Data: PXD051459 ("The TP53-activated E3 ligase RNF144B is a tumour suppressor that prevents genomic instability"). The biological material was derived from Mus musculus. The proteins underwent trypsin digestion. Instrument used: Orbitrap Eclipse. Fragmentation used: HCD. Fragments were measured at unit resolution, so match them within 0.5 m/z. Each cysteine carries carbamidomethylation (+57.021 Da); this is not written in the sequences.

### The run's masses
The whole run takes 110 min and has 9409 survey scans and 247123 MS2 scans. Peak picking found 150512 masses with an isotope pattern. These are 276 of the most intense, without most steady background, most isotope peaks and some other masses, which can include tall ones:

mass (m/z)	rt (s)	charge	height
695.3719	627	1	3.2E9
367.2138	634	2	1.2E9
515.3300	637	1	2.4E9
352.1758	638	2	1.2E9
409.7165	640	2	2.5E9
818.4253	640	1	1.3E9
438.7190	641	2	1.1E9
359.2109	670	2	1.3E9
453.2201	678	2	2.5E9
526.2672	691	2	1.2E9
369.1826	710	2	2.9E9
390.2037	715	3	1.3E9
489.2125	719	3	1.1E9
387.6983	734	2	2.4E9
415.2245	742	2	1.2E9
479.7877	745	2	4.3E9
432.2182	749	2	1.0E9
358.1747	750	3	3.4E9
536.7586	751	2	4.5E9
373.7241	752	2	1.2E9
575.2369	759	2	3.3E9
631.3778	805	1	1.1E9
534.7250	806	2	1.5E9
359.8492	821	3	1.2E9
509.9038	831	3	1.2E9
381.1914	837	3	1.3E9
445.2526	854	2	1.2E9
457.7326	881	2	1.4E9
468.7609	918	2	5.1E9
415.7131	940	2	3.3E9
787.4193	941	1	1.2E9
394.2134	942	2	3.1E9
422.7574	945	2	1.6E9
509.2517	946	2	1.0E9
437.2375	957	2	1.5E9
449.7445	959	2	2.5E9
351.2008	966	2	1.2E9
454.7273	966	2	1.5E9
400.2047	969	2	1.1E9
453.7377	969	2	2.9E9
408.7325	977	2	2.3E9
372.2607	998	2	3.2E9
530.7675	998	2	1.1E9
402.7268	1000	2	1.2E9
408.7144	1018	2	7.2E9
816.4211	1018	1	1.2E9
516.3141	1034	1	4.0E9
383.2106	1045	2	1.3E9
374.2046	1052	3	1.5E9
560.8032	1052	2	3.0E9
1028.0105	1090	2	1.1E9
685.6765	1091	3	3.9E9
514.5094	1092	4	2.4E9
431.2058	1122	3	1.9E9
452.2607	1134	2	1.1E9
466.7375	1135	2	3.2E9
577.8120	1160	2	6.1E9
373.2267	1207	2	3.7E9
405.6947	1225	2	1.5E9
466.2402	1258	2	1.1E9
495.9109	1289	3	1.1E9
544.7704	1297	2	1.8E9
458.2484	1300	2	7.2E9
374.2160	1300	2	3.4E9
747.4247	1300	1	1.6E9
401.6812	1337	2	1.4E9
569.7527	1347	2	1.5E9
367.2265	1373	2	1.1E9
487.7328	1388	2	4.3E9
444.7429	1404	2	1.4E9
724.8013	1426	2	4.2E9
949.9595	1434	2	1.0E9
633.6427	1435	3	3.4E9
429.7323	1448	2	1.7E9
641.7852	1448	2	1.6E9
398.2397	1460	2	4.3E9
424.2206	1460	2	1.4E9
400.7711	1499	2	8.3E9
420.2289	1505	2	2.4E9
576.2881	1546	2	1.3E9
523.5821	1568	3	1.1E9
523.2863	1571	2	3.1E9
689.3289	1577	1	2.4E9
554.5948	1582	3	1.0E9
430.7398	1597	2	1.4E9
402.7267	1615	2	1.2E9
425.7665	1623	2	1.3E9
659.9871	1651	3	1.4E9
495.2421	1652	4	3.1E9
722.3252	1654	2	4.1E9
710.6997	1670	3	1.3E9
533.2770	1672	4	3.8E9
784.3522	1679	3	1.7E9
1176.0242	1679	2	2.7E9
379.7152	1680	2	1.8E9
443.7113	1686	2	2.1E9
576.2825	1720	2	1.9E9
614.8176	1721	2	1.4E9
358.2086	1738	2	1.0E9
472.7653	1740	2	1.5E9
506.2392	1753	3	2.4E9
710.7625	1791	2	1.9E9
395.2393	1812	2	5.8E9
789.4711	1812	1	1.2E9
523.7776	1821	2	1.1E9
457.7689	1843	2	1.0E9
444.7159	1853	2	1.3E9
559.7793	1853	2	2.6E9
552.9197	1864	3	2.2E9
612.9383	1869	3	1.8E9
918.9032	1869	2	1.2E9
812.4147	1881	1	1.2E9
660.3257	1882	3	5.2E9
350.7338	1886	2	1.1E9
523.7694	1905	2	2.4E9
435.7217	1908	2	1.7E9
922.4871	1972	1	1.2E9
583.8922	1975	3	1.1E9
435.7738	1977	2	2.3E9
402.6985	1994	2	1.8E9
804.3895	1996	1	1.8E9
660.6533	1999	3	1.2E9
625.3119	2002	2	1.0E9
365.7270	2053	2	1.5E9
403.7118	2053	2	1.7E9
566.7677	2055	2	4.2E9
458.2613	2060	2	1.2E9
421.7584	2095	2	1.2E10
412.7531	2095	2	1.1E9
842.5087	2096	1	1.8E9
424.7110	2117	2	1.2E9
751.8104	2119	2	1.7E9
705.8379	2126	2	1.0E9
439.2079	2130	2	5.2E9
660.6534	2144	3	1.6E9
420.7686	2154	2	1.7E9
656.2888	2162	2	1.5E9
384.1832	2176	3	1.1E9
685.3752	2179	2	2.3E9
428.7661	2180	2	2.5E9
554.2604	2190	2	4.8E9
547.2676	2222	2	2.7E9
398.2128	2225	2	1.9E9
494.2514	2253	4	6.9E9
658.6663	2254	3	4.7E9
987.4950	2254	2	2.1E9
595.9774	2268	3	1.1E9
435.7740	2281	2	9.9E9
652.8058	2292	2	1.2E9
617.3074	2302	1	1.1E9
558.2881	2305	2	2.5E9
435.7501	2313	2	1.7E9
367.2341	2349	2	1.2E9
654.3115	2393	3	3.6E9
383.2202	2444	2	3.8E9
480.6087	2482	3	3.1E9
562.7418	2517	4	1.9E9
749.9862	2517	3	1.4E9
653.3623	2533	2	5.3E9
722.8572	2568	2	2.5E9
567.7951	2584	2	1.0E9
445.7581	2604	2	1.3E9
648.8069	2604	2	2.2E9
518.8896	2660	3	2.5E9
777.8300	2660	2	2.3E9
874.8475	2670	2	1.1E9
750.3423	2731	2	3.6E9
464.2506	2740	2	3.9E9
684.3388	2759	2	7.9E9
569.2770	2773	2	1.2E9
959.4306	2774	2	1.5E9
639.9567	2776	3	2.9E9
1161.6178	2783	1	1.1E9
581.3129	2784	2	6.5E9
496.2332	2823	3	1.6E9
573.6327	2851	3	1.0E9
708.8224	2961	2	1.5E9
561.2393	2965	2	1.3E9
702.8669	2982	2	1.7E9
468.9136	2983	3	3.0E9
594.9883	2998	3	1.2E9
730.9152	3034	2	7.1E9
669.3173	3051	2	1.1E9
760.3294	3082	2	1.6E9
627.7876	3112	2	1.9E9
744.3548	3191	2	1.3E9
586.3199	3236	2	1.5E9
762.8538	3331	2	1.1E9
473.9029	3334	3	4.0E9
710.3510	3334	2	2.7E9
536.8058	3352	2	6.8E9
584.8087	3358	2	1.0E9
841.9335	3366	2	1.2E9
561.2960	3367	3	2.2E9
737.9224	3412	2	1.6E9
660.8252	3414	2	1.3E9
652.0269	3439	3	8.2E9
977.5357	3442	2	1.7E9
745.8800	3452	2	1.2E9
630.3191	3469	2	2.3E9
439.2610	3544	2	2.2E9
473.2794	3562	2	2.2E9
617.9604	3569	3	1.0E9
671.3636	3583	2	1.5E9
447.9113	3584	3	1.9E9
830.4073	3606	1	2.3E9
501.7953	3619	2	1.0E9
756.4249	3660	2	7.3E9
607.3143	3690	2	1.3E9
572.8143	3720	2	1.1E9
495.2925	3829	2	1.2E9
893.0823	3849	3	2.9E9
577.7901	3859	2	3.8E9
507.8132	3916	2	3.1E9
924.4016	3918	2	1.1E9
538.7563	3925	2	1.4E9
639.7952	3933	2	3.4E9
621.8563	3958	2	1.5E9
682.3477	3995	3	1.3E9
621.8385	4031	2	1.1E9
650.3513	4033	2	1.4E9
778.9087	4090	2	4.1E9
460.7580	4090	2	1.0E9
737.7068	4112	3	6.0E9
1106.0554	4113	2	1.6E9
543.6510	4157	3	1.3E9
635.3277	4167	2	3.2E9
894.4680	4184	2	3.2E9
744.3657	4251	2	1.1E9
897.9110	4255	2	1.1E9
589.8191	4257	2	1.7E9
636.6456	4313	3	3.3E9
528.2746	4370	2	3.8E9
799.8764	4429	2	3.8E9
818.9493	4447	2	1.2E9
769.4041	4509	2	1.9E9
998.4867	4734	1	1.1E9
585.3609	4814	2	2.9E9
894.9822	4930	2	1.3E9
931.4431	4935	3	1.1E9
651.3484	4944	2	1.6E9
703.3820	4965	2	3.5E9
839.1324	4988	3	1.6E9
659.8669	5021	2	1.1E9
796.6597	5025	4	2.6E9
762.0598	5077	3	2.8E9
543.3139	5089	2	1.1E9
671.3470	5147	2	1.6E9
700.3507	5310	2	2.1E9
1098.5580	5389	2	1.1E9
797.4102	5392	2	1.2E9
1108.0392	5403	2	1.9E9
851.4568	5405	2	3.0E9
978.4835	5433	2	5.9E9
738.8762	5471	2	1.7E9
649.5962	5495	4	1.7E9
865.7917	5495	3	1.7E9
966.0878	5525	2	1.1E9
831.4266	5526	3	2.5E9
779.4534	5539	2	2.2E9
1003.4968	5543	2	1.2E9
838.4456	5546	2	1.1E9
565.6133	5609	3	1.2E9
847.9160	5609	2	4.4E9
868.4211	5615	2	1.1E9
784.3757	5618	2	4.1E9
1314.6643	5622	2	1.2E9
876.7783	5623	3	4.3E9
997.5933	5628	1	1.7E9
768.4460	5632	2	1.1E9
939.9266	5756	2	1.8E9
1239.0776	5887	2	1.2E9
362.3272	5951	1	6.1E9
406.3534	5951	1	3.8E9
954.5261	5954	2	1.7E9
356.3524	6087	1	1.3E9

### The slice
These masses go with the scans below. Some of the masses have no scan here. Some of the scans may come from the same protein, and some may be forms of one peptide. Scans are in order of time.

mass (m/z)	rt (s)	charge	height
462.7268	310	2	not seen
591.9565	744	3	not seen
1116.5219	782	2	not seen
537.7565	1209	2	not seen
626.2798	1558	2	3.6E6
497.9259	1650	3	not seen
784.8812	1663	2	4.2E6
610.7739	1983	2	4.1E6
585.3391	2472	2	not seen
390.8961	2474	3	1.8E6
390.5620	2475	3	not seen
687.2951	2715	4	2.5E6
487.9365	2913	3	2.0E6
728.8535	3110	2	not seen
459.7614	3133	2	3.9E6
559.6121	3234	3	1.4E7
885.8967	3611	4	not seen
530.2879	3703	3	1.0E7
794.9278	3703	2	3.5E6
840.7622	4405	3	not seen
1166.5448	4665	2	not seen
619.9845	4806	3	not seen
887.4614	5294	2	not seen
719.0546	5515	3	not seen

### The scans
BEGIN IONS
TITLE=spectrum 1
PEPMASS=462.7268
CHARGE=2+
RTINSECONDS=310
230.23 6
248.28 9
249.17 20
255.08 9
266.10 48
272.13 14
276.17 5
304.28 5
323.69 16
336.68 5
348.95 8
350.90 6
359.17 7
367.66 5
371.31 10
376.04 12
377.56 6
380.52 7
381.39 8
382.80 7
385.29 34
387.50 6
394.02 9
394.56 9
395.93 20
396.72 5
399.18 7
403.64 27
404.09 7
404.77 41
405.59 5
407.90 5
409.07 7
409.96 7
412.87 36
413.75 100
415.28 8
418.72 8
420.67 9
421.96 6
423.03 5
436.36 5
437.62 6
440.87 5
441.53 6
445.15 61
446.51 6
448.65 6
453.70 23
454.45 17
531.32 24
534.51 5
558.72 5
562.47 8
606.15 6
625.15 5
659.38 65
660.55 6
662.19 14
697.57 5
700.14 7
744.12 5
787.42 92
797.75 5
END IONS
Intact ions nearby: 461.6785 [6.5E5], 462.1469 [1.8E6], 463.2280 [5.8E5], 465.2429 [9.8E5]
Hits:
* HQQCVPR | almost certain, 99%
From: DNA topoisomerase 2-binding protein 1 (Topbp1, Q6ZQF0)
Explained peaks: b2-H2O at 248.28, b2-NH3 at 249.17, b2 at 266.10, y2 at 272.13, y3 at 371.31, y6++ at 394.56, p-H2O++ at 453.70, y4 at 531.32, y5 at 659.38, y5 M+1 at 660.55, y6 at 787.42

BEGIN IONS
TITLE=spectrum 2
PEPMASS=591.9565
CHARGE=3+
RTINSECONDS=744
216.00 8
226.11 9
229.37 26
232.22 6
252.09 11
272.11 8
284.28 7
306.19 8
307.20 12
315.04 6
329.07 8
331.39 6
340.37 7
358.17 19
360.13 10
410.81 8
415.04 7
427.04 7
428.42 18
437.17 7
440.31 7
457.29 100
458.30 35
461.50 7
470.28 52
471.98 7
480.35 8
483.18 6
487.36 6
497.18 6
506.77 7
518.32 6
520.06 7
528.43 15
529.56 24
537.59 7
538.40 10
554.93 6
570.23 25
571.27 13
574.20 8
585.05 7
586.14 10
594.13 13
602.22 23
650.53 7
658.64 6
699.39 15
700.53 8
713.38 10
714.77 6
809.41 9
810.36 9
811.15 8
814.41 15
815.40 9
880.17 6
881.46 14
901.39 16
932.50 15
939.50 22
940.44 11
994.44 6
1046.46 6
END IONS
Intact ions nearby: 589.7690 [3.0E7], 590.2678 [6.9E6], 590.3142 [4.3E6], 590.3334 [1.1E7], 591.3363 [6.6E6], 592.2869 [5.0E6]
Hits:
* KREDQTNSDELPGQR as its M+1 isotope | almost certain, 99%
From: Surfeit locus protein 2 (Surf2, P09926)
Explained peaks: y4++ at 229.37, y3 at 360.13, y4-NH3 at 440.31, y4 at 457.29, y4 M+1 at 458.30, b8++ at 480.35, y5 at 570.23, b10++ at 602.22, y6 at 699.39, y6 M+1 at 700.53, y7 at 814.41, y7 M+1 at 815.40, y8 at 901.39

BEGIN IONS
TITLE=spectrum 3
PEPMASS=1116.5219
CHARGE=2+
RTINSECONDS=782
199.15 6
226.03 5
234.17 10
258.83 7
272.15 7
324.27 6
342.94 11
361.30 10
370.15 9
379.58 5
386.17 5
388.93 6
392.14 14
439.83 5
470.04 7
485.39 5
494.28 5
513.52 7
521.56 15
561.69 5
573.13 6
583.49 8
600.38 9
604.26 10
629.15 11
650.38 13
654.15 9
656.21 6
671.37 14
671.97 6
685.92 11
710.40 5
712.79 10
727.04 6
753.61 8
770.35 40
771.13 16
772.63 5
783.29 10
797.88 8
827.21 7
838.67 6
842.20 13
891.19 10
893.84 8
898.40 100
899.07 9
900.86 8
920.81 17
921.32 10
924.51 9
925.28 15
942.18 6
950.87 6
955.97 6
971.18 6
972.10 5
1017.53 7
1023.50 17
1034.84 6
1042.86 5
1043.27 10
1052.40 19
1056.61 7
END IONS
Hits:
* ADRDAAAVKPTENNEEESASK | almost certain, 99%
From: Eukaryotic translation initiation factor 5B (Eif5b, Q05D44)
Explained peaks: y2 at 234.17, y4 at 392.14, b6 at 600.38, y6 at 650.38, b7-NH3 at 654.15, b7 at 671.37, b8 at 770.35, b9 at 898.40, y19++ at 1023.50

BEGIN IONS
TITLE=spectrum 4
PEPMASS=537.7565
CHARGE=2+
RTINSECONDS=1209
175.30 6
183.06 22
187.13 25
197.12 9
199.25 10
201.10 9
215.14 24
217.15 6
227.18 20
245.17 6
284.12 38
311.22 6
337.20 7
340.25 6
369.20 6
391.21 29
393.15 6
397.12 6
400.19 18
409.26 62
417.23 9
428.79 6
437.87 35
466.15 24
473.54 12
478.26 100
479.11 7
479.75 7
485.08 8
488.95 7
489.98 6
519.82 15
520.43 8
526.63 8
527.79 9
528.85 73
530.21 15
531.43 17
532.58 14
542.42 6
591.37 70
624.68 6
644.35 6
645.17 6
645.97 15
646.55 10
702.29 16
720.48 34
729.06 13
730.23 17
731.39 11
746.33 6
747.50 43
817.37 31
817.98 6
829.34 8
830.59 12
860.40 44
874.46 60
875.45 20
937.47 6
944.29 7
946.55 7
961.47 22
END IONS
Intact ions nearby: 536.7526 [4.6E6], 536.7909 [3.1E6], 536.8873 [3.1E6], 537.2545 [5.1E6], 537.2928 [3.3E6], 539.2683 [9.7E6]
Hits:
* EAGPELSSER | almost certain, 99%
From: Rho guanine nucleotide exchange factor 40 (Arhgef40, Q3UPH7)
Explained peaks: b2-H2O at 183.06, b2 at 201.10, b4-H2O at 337.20, y3 at 391.21, y7++ at 409.26, y8-H2O++ at 428.79, y8++ at 437.87, b5-H2O at 466.15, y9++ at 473.54, y4 at 478.26, y4 M+1 at 479.11, p-H2O++ at 528.85, y5 at 591.37, y6 at 720.48, y7 at 817.37, y8 at 874.46, y8 M+1 at 875.45

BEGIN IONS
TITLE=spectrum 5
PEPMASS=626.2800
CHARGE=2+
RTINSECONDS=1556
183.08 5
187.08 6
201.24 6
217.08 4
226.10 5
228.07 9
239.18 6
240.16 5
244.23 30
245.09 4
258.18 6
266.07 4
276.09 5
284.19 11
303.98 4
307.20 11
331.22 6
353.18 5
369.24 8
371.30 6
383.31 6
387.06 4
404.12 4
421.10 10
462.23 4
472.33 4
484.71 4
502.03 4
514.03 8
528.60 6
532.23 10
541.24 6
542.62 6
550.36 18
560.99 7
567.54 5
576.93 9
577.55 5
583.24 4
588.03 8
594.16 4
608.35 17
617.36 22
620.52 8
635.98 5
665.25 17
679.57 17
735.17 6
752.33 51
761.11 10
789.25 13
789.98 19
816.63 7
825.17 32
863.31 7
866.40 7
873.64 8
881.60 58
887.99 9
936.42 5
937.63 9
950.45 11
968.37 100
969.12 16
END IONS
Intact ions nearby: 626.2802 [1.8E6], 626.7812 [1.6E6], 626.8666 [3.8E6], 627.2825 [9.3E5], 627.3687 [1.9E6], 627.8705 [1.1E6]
Hits:
* LGLSESDENCK | almost certain, 99%
From: Ubiquitin carboxyl-terminal hydrolase 24 (Usp24, B1AY13)
Explained peaks: b3 at 284.19, y2 at 307.20, b4-H2O at 353.18, b4 at 371.30, y3-NH3 at 404.12, y3 at 421.10, a5 at 472.33, y8++ at 484.71, y4-H2O or y9-H2O++ at 532.23, y9++ at 541.24, y4 at 550.36, p-H2O++ at 617.36, y5 at 665.25, y6 at 752.33, y7-H2O at 863.31, y7 at 881.60, y8-H2O at 950.45, y8 at 968.37

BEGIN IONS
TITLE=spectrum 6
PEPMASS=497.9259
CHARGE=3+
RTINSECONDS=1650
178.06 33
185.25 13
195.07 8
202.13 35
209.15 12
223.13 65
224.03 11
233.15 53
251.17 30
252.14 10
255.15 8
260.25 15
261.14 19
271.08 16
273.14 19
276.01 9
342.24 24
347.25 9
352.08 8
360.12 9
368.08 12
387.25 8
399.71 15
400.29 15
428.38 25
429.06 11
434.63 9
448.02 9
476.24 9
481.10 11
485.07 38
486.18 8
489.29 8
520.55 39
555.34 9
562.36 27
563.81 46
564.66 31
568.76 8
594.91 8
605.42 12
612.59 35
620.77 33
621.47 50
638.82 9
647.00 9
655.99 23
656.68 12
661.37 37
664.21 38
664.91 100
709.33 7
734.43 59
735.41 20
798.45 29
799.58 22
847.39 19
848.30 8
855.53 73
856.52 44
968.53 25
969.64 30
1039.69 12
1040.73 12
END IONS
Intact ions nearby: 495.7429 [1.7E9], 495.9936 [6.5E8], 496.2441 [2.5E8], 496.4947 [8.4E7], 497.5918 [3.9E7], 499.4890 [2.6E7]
Hits:
* YSNSALGHVNSTIK as its M+1 isotope | highly likely, 90%
* SDHLALHMKRHF | less likely, 5%
From: Reticulon-4 (Rtn4, Q99P72)
Explained peaks (first sequence): a2 at 223.13, b2-H2O at 233.15, b2 at 251.17, y2 at 260.25, y7++ at 399.71, y8++ at 428.38, y9++ at 485.07, y10++ at 520.55, y5 at 562.36, y11++ at 563.81, y12++ at 620.77, y6 at 661.37, y7 at 798.45, y8 at 855.53, y8 M+1 at 856.52, y9 at 968.53, y10 at 1039.69

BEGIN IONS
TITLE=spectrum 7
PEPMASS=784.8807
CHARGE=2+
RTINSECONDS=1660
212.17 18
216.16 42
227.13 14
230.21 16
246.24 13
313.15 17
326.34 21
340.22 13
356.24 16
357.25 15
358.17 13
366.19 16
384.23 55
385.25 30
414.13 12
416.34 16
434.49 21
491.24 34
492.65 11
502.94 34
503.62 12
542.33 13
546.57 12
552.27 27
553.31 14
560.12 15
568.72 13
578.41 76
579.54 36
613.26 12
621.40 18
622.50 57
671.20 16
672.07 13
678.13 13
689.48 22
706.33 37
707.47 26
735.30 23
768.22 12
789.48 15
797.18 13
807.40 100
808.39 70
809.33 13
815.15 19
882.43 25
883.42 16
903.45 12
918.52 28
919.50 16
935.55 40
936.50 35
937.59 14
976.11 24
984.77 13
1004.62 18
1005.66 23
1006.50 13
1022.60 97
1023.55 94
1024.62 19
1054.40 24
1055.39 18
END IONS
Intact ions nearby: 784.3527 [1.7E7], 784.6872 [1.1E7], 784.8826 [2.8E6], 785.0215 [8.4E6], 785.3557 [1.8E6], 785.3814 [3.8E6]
Hits:
* VPEPNENAGDAVQTK | less likely, 25%
From: Pogo transposable element with ZNF domain (Pogz, Q8BZH4), if the peptide is right
Explained peaks: b3 at 326.34, y12++ at 622.50, y8 at 789.48, y9 at 903.45

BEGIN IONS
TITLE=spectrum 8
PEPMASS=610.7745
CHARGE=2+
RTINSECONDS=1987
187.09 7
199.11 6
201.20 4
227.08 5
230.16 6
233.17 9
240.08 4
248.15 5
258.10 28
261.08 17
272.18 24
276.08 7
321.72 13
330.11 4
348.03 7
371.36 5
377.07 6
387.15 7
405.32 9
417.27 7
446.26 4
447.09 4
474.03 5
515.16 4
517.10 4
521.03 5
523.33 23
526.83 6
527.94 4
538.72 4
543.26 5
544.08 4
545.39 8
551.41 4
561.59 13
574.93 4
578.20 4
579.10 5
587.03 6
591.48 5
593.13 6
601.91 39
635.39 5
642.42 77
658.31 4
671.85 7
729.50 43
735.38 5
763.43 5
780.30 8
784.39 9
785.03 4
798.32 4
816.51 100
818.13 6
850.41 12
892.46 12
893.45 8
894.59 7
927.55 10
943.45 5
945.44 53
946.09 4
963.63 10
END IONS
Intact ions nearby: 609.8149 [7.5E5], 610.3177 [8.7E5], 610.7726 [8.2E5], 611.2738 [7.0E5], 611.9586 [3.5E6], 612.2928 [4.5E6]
Hits:
* GSMESSPCLPR | almost certain, 99%
From: Rho guanine nucleotide exchange factor 40 (Arhgef40, Q3UPH7)
Explained peaks: a3 at 248.15, b3-H2O at 258.10, y2 at 272.18, y5++ at 321.72, b4-H2O at 387.15, b4 at 405.32, y4 at 545.39, p-H2O++ at 601.91, y5 at 642.42, b7-H2O at 658.31, y6 at 729.50, y7 at 816.51, y8-H2O at 927.55, y8 at 945.44

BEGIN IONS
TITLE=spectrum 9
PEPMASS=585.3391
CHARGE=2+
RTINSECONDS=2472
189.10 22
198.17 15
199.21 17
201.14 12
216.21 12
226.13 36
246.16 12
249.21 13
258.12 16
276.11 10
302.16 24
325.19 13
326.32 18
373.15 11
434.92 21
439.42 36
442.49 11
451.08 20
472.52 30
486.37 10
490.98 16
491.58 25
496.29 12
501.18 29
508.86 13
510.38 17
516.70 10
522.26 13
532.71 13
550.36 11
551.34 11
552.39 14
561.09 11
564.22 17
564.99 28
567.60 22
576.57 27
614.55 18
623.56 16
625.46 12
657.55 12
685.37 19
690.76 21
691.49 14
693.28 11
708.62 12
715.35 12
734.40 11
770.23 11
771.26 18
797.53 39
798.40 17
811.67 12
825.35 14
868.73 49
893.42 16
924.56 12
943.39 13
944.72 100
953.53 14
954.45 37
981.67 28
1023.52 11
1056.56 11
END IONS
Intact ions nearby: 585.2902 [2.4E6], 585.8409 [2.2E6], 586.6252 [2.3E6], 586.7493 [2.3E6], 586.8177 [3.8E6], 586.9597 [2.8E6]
Hits:
* GMLASTHLIVK | almost certain, 99%
From: DNA topoisomerase 2-binding protein 1 (Topbp1, Q6ZQF0)
Explained peaks: b2 at 189.10, y2 at 246.16, b3 at 302.16, b4 at 373.15, y8++ at 434.92, y4 at 472.52, y9++ at 491.58, p-H2O++ at 576.57, y7 at 797.53, y7 M+1 at 798.40, y8 at 868.73, b9 at 924.56, y9 at 981.67, b10 at 1023.52

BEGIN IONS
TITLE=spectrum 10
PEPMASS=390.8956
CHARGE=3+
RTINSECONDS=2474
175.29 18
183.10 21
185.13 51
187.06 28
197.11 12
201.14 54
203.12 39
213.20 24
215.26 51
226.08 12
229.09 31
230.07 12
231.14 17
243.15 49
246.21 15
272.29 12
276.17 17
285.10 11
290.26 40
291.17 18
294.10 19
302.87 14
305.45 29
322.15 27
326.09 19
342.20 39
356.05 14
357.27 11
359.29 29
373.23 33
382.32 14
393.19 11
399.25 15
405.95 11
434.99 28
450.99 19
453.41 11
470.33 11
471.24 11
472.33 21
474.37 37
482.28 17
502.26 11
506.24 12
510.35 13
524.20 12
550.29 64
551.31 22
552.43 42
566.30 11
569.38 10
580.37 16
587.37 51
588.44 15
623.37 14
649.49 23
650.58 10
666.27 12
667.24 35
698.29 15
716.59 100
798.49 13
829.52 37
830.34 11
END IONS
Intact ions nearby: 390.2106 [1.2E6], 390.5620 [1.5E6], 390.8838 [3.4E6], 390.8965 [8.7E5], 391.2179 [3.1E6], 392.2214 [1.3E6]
Hits:
* GMLASTHLIVK as its M+1 isotope | highly likely, 95%
From: DNA topoisomerase 2-binding protein 1 (Topbp1, Q6ZQF0)
Explained peaks: y2 at 246.21, y8+++ at 290.26, y5++ at 305.45, y6++ at 356.05, y3 at 359.29, b4 at 373.23, y7++ at 399.25, y8++ at 434.99, y4 at 472.33, b7 at 698.29

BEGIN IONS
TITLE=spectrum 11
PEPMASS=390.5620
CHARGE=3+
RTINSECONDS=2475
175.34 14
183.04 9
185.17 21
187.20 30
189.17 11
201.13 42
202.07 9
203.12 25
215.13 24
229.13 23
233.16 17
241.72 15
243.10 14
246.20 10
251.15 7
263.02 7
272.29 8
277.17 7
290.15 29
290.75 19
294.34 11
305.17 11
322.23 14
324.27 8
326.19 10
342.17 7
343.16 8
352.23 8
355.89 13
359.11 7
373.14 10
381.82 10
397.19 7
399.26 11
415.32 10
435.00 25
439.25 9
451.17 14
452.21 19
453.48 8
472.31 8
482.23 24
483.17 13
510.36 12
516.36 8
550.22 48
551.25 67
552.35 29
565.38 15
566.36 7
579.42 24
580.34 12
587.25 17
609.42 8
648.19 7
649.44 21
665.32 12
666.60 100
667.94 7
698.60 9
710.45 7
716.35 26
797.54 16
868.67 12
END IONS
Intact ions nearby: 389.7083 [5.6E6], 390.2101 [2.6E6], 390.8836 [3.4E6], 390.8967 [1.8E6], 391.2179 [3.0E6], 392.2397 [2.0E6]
Same neutral mass as scan 9, at another charge and at about the same time. Recurring here: that scan's b2, b4, y2, y4, y7, y8 and y8++.
Hits:
* GMLASTHLIVK | almost certain, 99%
From: DNA topoisomerase 2-binding protein 1 (Topbp1, Q6ZQF0)
Explained peaks: b4++ at 187.20, b2 at 189.17, y2-NH3 at 229.13, y2 at 246.20, b6-H2O++ at 272.29, y5++ at 305.17, y3-NH3 at 342.17, y6++ at 355.89, y3 at 359.11, b4 at 373.14, b8-H2O++ at 397.19, y7++ at 399.26, y8++ at 435.00, y4 at 472.31, y5 at 609.42, y6 at 710.45, y7 at 797.54, y8 at 868.67

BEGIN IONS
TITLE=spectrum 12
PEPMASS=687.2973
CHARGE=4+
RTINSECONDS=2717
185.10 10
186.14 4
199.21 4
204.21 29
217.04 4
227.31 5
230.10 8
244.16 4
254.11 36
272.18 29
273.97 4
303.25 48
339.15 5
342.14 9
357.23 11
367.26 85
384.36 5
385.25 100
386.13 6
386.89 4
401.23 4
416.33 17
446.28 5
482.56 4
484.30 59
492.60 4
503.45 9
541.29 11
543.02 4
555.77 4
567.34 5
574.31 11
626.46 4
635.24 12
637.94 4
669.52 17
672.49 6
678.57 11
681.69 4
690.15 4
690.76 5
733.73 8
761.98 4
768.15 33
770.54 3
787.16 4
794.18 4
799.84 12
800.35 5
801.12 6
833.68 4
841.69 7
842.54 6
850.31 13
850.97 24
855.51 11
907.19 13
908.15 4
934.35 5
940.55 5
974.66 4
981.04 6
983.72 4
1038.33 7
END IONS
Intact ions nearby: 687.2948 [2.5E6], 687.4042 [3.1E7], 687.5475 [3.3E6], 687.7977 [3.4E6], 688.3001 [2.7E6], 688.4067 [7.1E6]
Hits:
* NDDTPEDFLTDQQDEKPEHSEEK | almost certain, 99%
From: Surfeit locus protein 2 (Surf2, P09926)
Explained peaks: b2 at 230.10, b5++ at 272.18, b4 at 446.28, y11-H2O++ at 669.52, y11++ at 678.57, y12-H2O++ or y12-NH3++ at 733.73, y19+++ at 768.15, b7 at 787.16, y13++ at 799.84, y14++ at 850.31, y7 at 855.51, y15++ at 907.19, b8 at 934.35

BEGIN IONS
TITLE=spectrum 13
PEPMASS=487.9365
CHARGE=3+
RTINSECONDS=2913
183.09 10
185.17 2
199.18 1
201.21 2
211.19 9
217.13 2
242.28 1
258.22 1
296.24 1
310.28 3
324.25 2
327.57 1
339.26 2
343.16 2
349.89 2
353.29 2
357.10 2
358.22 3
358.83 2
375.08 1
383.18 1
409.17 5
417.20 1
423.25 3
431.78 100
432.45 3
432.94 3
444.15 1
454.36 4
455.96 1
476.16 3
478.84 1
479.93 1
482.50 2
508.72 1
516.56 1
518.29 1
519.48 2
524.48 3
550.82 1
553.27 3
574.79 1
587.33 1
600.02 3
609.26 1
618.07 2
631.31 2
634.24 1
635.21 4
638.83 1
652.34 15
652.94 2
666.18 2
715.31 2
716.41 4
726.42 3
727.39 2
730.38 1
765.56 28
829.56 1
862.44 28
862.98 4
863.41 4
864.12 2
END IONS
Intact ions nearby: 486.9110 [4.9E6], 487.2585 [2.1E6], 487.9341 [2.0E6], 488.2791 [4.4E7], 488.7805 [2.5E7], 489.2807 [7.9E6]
Hits:
* AELAQSDFLRRR | about even, 60%
From: Uncharacterized protein C8orf48 homolog (Q3TTJ4), if the peptide is right
Explained peaks: b2-H2O at 183.09, b7++ at 358.22, y6++ or b8++ at 431.78, b7 at 715.31, y6 or b8 at 862.44

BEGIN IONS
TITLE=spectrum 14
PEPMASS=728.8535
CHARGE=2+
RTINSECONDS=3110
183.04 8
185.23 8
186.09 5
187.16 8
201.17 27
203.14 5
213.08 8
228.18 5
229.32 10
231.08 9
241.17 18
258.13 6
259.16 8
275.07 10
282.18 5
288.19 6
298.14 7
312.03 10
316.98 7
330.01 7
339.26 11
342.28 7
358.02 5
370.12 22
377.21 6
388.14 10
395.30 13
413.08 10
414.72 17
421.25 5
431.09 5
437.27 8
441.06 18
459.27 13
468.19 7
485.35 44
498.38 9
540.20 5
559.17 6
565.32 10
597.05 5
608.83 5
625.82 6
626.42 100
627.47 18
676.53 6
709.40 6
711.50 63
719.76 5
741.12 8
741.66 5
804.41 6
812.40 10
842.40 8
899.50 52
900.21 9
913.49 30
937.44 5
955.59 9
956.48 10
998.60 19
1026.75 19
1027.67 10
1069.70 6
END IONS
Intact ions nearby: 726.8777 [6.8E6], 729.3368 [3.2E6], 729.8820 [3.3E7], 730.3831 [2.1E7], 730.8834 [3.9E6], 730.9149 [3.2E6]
Hits:
* EEEAVGMPEPLQK | almost certain, 99%
From: Rho guanine nucleotide exchange factor 40 (Arhgef40, Q3UPH7)
Explained peaks: a2 at 231.08, b2-H2O at 241.17, y2-NH3 at 258.13, b2 at 259.16, y2 at 275.07, b3-H2O at 370.12, b3 at 388.14, b4 at 459.27, y4 at 485.35, b5-H2O at 540.20, y6 at 711.50, y7 at 842.40, y8 at 899.50, y9 at 998.60, y10 at 1069.70

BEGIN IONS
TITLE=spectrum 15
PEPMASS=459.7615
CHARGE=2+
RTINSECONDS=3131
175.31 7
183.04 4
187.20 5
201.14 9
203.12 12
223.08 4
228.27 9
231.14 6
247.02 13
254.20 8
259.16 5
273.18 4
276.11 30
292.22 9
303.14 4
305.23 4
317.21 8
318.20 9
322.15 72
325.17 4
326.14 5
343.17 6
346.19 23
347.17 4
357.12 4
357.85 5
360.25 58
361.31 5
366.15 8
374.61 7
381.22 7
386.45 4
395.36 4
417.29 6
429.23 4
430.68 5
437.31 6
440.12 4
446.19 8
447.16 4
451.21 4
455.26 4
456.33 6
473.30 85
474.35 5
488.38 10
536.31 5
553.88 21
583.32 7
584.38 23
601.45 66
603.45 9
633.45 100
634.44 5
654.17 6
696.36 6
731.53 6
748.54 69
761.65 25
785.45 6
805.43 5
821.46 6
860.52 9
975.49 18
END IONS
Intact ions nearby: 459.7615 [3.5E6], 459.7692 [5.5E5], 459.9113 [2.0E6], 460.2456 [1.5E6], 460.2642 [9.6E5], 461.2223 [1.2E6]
Hits:
* GLFQIGQR | almost certain, 99%
From: DNA replication complex GINS protein PSF3 (Gins3, Q9CY94)
Explained peaks: y2 at 303.14, b3 at 318.20, y3-NH3 at 343.17, y3 at 360.25, y3 M+1 at 361.31, b4-NH3 at 429.23, b4 at 446.19, y4-H2O at 455.26, y4-NH3 at 456.33, y4 at 473.30, y4 M+1 at 474.35, y5-H2O at 583.32, y5-NH3 at 584.38, y5 at 601.45, y6 at 748.54

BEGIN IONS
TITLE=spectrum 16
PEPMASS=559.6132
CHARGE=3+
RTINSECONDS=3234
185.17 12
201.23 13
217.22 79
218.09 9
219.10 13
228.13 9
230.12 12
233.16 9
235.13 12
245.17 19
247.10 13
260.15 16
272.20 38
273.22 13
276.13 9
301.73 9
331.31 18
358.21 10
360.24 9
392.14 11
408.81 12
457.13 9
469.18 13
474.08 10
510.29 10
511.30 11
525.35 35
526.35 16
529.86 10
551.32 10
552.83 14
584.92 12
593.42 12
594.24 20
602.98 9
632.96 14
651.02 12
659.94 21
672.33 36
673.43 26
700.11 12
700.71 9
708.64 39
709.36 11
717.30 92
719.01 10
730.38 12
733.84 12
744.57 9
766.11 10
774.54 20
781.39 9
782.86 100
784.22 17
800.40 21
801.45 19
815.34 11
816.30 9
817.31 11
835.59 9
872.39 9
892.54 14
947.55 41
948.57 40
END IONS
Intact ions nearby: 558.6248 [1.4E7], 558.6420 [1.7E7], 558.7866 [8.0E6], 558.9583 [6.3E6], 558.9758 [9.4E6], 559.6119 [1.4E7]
Hits:
* LMDNQQFQFGHALK | almost certain, 99%
From: Alkyldihydroxyacetonephosphate synthase, peroxisomal (Agps, Q8C0I1)
Explained peaks: a2 at 217.22, b2 at 245.17, y2 at 260.15, y3 at 331.31, b3 at 360.24, y5 at 525.35, y5 M+1 at 526.35, y6 at 672.33, b12++ at 709.36, y12++ at 717.30, b6 at 730.38, b13++ at 766.11, y13++ at 782.86, y7 at 800.40, y8 at 947.55

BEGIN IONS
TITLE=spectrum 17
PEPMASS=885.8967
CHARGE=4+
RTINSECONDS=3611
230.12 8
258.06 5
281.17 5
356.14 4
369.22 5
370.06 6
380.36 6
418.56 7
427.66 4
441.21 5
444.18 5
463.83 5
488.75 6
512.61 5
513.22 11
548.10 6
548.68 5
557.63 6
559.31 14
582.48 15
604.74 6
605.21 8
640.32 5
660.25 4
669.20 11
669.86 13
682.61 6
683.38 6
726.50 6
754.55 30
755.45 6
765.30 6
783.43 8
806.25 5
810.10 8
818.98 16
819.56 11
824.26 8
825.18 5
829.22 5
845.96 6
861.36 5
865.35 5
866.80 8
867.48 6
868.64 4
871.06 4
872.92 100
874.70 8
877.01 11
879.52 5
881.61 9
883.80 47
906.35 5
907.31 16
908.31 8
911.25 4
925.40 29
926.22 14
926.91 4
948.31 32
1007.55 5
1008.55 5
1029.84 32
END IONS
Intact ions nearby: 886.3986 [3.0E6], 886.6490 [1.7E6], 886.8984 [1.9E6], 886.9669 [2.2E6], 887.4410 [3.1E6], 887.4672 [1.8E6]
Hits:
* AAPSHCSLTPCGEDYEEEGLELAPETDGRPPR | highly likely, 90%
From: Rho guanine nucleotide exchange factor 40 (Arhgef40, Q3UPH7)
Explained peaks: y3 at 369.22, y9++ at 513.22, y5 at 582.48, y12++ at 669.20, y14++ at 754.55, y15++ at 818.98, b8 at 824.26, b8 M+1 at 825.18, y23+++ at 872.92, y16-H2O++ at 874.70, p-H2O++++ at 881.61, y16++ at 883.80, b9-H2O at 907.31, b9-H2O M+1 at 908.31, b9 at 925.40, b9 M+1 at 926.22, y17++ at 948.31, y18++ at 1029.84

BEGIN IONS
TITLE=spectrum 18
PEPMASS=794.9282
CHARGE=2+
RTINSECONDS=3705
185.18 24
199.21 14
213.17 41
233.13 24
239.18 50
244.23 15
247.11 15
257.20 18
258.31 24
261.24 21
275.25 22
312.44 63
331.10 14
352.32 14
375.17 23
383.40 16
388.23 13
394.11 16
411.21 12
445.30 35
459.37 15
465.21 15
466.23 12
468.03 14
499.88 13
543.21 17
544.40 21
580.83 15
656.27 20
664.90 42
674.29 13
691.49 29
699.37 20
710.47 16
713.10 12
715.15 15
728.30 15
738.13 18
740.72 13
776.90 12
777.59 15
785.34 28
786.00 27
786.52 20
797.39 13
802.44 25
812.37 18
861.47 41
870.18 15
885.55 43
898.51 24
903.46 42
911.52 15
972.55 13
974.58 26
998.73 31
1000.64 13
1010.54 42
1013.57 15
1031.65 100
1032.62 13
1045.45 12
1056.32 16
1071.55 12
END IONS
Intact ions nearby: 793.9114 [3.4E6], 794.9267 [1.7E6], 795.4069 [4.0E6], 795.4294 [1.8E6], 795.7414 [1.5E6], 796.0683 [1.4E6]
Hits:
* LFNESHGIFVGLQK | almost certain, 99%
From: Nuclear pore complex protein Nup85 (Nup85, Q8R480)
Explained peaks: a2 at 233.13, y2-H2O at 257.20, b2 at 261.24, y2 at 275.25, b3 at 375.17, y3 at 388.23, y4 at 445.30, y9++ at 499.88, y5 at 544.40, y12++ at 664.90, y6 at 691.49, b6-H2O at 710.47, b6 at 728.30, b7 at 785.34, p-H2O++ at 786.00, y8 at 861.47, b8 at 898.51, y9 at 998.73

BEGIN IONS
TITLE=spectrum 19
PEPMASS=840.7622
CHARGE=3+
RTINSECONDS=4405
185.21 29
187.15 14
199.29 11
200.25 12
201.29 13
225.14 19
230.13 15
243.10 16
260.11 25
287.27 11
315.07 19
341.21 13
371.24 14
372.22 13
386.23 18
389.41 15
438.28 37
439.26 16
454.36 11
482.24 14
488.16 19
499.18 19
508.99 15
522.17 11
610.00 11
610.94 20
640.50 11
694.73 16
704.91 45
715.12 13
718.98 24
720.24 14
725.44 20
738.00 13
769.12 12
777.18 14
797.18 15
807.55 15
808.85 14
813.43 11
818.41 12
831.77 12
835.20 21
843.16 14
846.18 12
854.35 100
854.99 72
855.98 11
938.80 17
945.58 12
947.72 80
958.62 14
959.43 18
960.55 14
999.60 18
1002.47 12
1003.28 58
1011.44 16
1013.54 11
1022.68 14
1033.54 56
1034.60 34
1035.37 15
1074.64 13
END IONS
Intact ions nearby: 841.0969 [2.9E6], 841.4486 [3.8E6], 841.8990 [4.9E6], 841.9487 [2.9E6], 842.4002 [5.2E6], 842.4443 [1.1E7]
Hits:
* LASNLQWPSDPTQHSELQVEIK | almost certain, 99%
From: DNA topoisomerase 2-binding protein 1 (Topbp1, Q6ZQF0)
Explained peaks: b2 at 185.21, y2-NH3 at 243.10, y2 at 260.11, b4 at 386.23, y11+++ at 438.28, b5-NH3 at 482.24, y4 at 488.16, b5 at 499.18, y12++ at 704.91, b7 at 813.43, b15++ at 831.77, y15++ at 854.35, y8 at 945.58, y16++ at 947.72, y17++ at 1011.44

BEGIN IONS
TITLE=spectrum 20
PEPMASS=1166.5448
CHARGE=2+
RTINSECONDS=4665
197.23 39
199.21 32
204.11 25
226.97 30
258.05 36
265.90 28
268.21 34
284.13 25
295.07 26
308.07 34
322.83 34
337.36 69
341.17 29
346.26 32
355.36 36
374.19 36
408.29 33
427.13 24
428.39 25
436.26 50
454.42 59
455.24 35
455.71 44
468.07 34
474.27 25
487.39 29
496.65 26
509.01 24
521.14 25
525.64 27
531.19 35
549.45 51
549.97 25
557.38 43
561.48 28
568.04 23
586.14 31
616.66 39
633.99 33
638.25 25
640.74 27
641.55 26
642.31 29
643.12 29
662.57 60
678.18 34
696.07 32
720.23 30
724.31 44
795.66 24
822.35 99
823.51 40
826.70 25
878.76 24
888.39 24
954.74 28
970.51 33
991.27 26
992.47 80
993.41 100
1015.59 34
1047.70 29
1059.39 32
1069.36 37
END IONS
Hits:
* APVSVACGGESPLDGICLSEADK | highly likely, 90%
From: Transforming acidic coiled-coil-containing protein 1 (Tacc1, Q6Y685)
Explained peaks: b3 at 268.21, b4-H2O at 337.36, b4 at 355.36, b5 at 454.42, b6 at 525.64, y5 at 549.45, y6 at 662.57, y7 at 822.35, y7 M+1 at 823.51, y9 at 992.47, b11 at 1015.59

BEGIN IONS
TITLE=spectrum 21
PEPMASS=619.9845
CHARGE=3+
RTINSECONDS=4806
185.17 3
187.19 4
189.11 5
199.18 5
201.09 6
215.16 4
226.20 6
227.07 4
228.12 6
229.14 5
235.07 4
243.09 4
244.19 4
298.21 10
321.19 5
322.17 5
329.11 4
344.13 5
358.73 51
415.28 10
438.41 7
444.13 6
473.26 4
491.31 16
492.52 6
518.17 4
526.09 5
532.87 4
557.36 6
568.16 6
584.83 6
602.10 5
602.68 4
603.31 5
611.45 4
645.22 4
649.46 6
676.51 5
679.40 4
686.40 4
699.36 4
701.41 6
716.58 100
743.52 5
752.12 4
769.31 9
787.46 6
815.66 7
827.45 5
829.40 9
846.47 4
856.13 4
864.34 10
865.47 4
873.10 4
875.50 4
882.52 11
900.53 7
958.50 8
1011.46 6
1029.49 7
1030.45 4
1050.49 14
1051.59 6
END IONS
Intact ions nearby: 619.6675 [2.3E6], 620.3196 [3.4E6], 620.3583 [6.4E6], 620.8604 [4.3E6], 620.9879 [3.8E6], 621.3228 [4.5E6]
Hits:
* DTVQLETLELPQGCVR | almost certain, 99%
From: Peptidyl-prolyl cis-trans isomerase FKBP10 (Fkbp10, Q61576)
Explained peaks: a2 at 189.11, b2-H2O at 199.18, b3-H2O at 298.21, y6++ at 358.73, y7++ at 415.28, y4-H2O at 473.26, y4 at 491.31, b5 at 557.36, b6 at 686.40, y6 at 716.58, b7-H2O at 769.31, b7 at 787.46, y7 at 829.40, b8-H2O at 882.52, b8 at 900.53, y8 at 958.50, b9 at 1029.49, b9 M+1 at 1030.45

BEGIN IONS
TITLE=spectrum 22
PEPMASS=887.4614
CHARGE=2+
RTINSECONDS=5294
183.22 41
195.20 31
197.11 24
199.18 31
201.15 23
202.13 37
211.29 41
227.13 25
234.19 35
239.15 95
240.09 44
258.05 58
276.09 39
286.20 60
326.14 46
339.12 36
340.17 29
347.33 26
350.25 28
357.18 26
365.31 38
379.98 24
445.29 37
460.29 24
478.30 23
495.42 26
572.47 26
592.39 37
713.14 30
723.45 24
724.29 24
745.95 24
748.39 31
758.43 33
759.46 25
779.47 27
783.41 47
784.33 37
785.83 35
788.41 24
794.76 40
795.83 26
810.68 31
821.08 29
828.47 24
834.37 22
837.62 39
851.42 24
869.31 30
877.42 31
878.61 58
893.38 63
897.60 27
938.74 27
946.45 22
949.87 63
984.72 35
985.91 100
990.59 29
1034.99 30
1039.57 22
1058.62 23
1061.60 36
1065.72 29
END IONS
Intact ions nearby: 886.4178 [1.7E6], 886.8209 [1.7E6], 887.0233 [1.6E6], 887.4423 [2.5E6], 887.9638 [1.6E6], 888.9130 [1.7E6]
Hits:
* VPLQGFAALEGMN[+0.9840]GIQK | almost certain, 98%
From: E3 ubiquitin-protein ligase HUWE1 (Huwe1, Q7TMY8)
Explained peaks: b2 at 197.11, y4 at 445.29, b5-NH3 at 478.30, b5 at 495.42, y7 at 748.39, y8 at 877.42, p-H2O++ at 878.61, b9 at 897.60, y9 at 990.59, y10 at 1061.60, b11-H2O at 1065.72

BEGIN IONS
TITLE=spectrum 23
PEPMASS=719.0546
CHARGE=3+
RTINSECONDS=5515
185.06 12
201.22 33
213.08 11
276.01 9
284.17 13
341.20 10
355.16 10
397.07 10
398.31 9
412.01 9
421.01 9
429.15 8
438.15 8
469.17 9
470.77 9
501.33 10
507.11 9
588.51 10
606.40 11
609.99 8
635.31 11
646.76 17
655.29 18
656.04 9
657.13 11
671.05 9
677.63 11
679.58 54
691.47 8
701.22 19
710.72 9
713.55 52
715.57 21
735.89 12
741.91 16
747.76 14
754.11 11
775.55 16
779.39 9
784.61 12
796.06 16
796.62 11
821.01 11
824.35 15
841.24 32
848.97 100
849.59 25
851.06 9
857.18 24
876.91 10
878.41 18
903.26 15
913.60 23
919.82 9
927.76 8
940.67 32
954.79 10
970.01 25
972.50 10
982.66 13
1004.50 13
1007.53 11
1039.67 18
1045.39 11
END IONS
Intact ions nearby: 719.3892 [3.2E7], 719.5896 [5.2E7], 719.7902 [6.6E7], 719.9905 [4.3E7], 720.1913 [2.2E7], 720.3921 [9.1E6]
Hits:
* Q[+0.9840]DVAGALSVEEITELLSLHK as its M+2 isotope | less likely, 35%
* QDVAGALSVEEITELLSLHK as its M+3 isotope | less likely, 10%
From: E3 ubiquitin-protein ligase TRIM23 (Trim23, Q8BGX0), if the peptide is right
Explained peaks (first sequence): y2 at 284.17, y3 or b4-H2O at 397.07, b14-H2O++ at 713.55, b9-H2O at 824.35, y15++ at 841.24, y8 at 940.67

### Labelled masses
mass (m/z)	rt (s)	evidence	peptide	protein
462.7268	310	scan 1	HQQCVPR	Topbp1
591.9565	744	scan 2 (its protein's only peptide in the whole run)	KREDQTNSDELPGQR as its M+1 isotope	Surf2 (rests on one peptide)
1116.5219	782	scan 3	ADRDAAAVKPTENNEEESASK	Eif5b
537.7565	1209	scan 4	EAGPELSSER	Arhgef40
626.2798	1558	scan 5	LGLSESDENCK	Usp24
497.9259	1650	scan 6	YSNSALGHVNSTIK as its M+1 isotope	Rtn4
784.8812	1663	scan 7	VPEPNENAGDAVQTK (only a guess)	Pogz, if the peptide is right
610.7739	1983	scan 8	GSMESSPCLPR	Arhgef40
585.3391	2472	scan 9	GMLASTHLIVK	Topbp1
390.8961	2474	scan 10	GMLASTHLIVK as its M+1 isotope	Topbp1
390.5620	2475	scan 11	GMLASTHLIVK	Topbp1
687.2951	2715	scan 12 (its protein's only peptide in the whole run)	NDDTPEDFLTDQQDEKPEHSEEK	Surf2 (rests on one peptide)
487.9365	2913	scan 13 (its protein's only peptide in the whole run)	AELAQSDFLRRR (uncertain)	Uncharacterized protein C8orf48 homolog (Q3TTJ4), if the peptide is right (rests on one peptide)
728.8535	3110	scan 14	EEEAVGMPEPLQK	Arhgef40
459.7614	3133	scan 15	GLFQIGQR	Gins3
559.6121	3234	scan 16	LMDNQQFQFGHALK	Agps
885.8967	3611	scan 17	AAPSHCSLTPCGEDYEEEGLELAPETDGRPPR	Arhgef40
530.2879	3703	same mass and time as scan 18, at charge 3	LFNESHGIFVGLQK	Nup85
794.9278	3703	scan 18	LFNESHGIFVGLQK	Nup85
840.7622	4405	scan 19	LASNLQWPSDPTQHSELQVEIK	Topbp1
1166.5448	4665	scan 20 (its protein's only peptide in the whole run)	APVSVACGGESPLDGICLSEADK	Tacc1 (rests on one peptide)
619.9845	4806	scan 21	DTVQLETLELPQGCVR	Fkbp10
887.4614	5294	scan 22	VPLQGFAALEGMN[+0.9840]GIQK	Huwe1
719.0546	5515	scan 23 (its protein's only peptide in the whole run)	Q[+0.9840]DVAGALSVEEITELLSLHK as its M+2 isotope (only a guess)	Trim23, if the peptide is right (rests on one peptide)

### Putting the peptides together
- Scans 1, 9, 10, 11 and 19: 3 peptides of DNA topoisomerase 2-binding protein 1 (Topbp1, Q6ZQF0). These scans cover residues 90-96, 691-701 and 1159-1180 of its 1515 residues.
- Scans 2 and 12: 2 peptides of Surfeit locus protein 2 (Surf2, P09926). These scans cover residues 134-148 and 187-209 of its 257 residues.
- Scans 4, 8, 14 and 17: 4 peptides of Rho guanine nucleotide exchange factor 40 (Arhgef40, Q3UPH7). These scans cover residues 707-719, 1000-1031, 1190-1200 and 1222-1231 of its 1517 residues.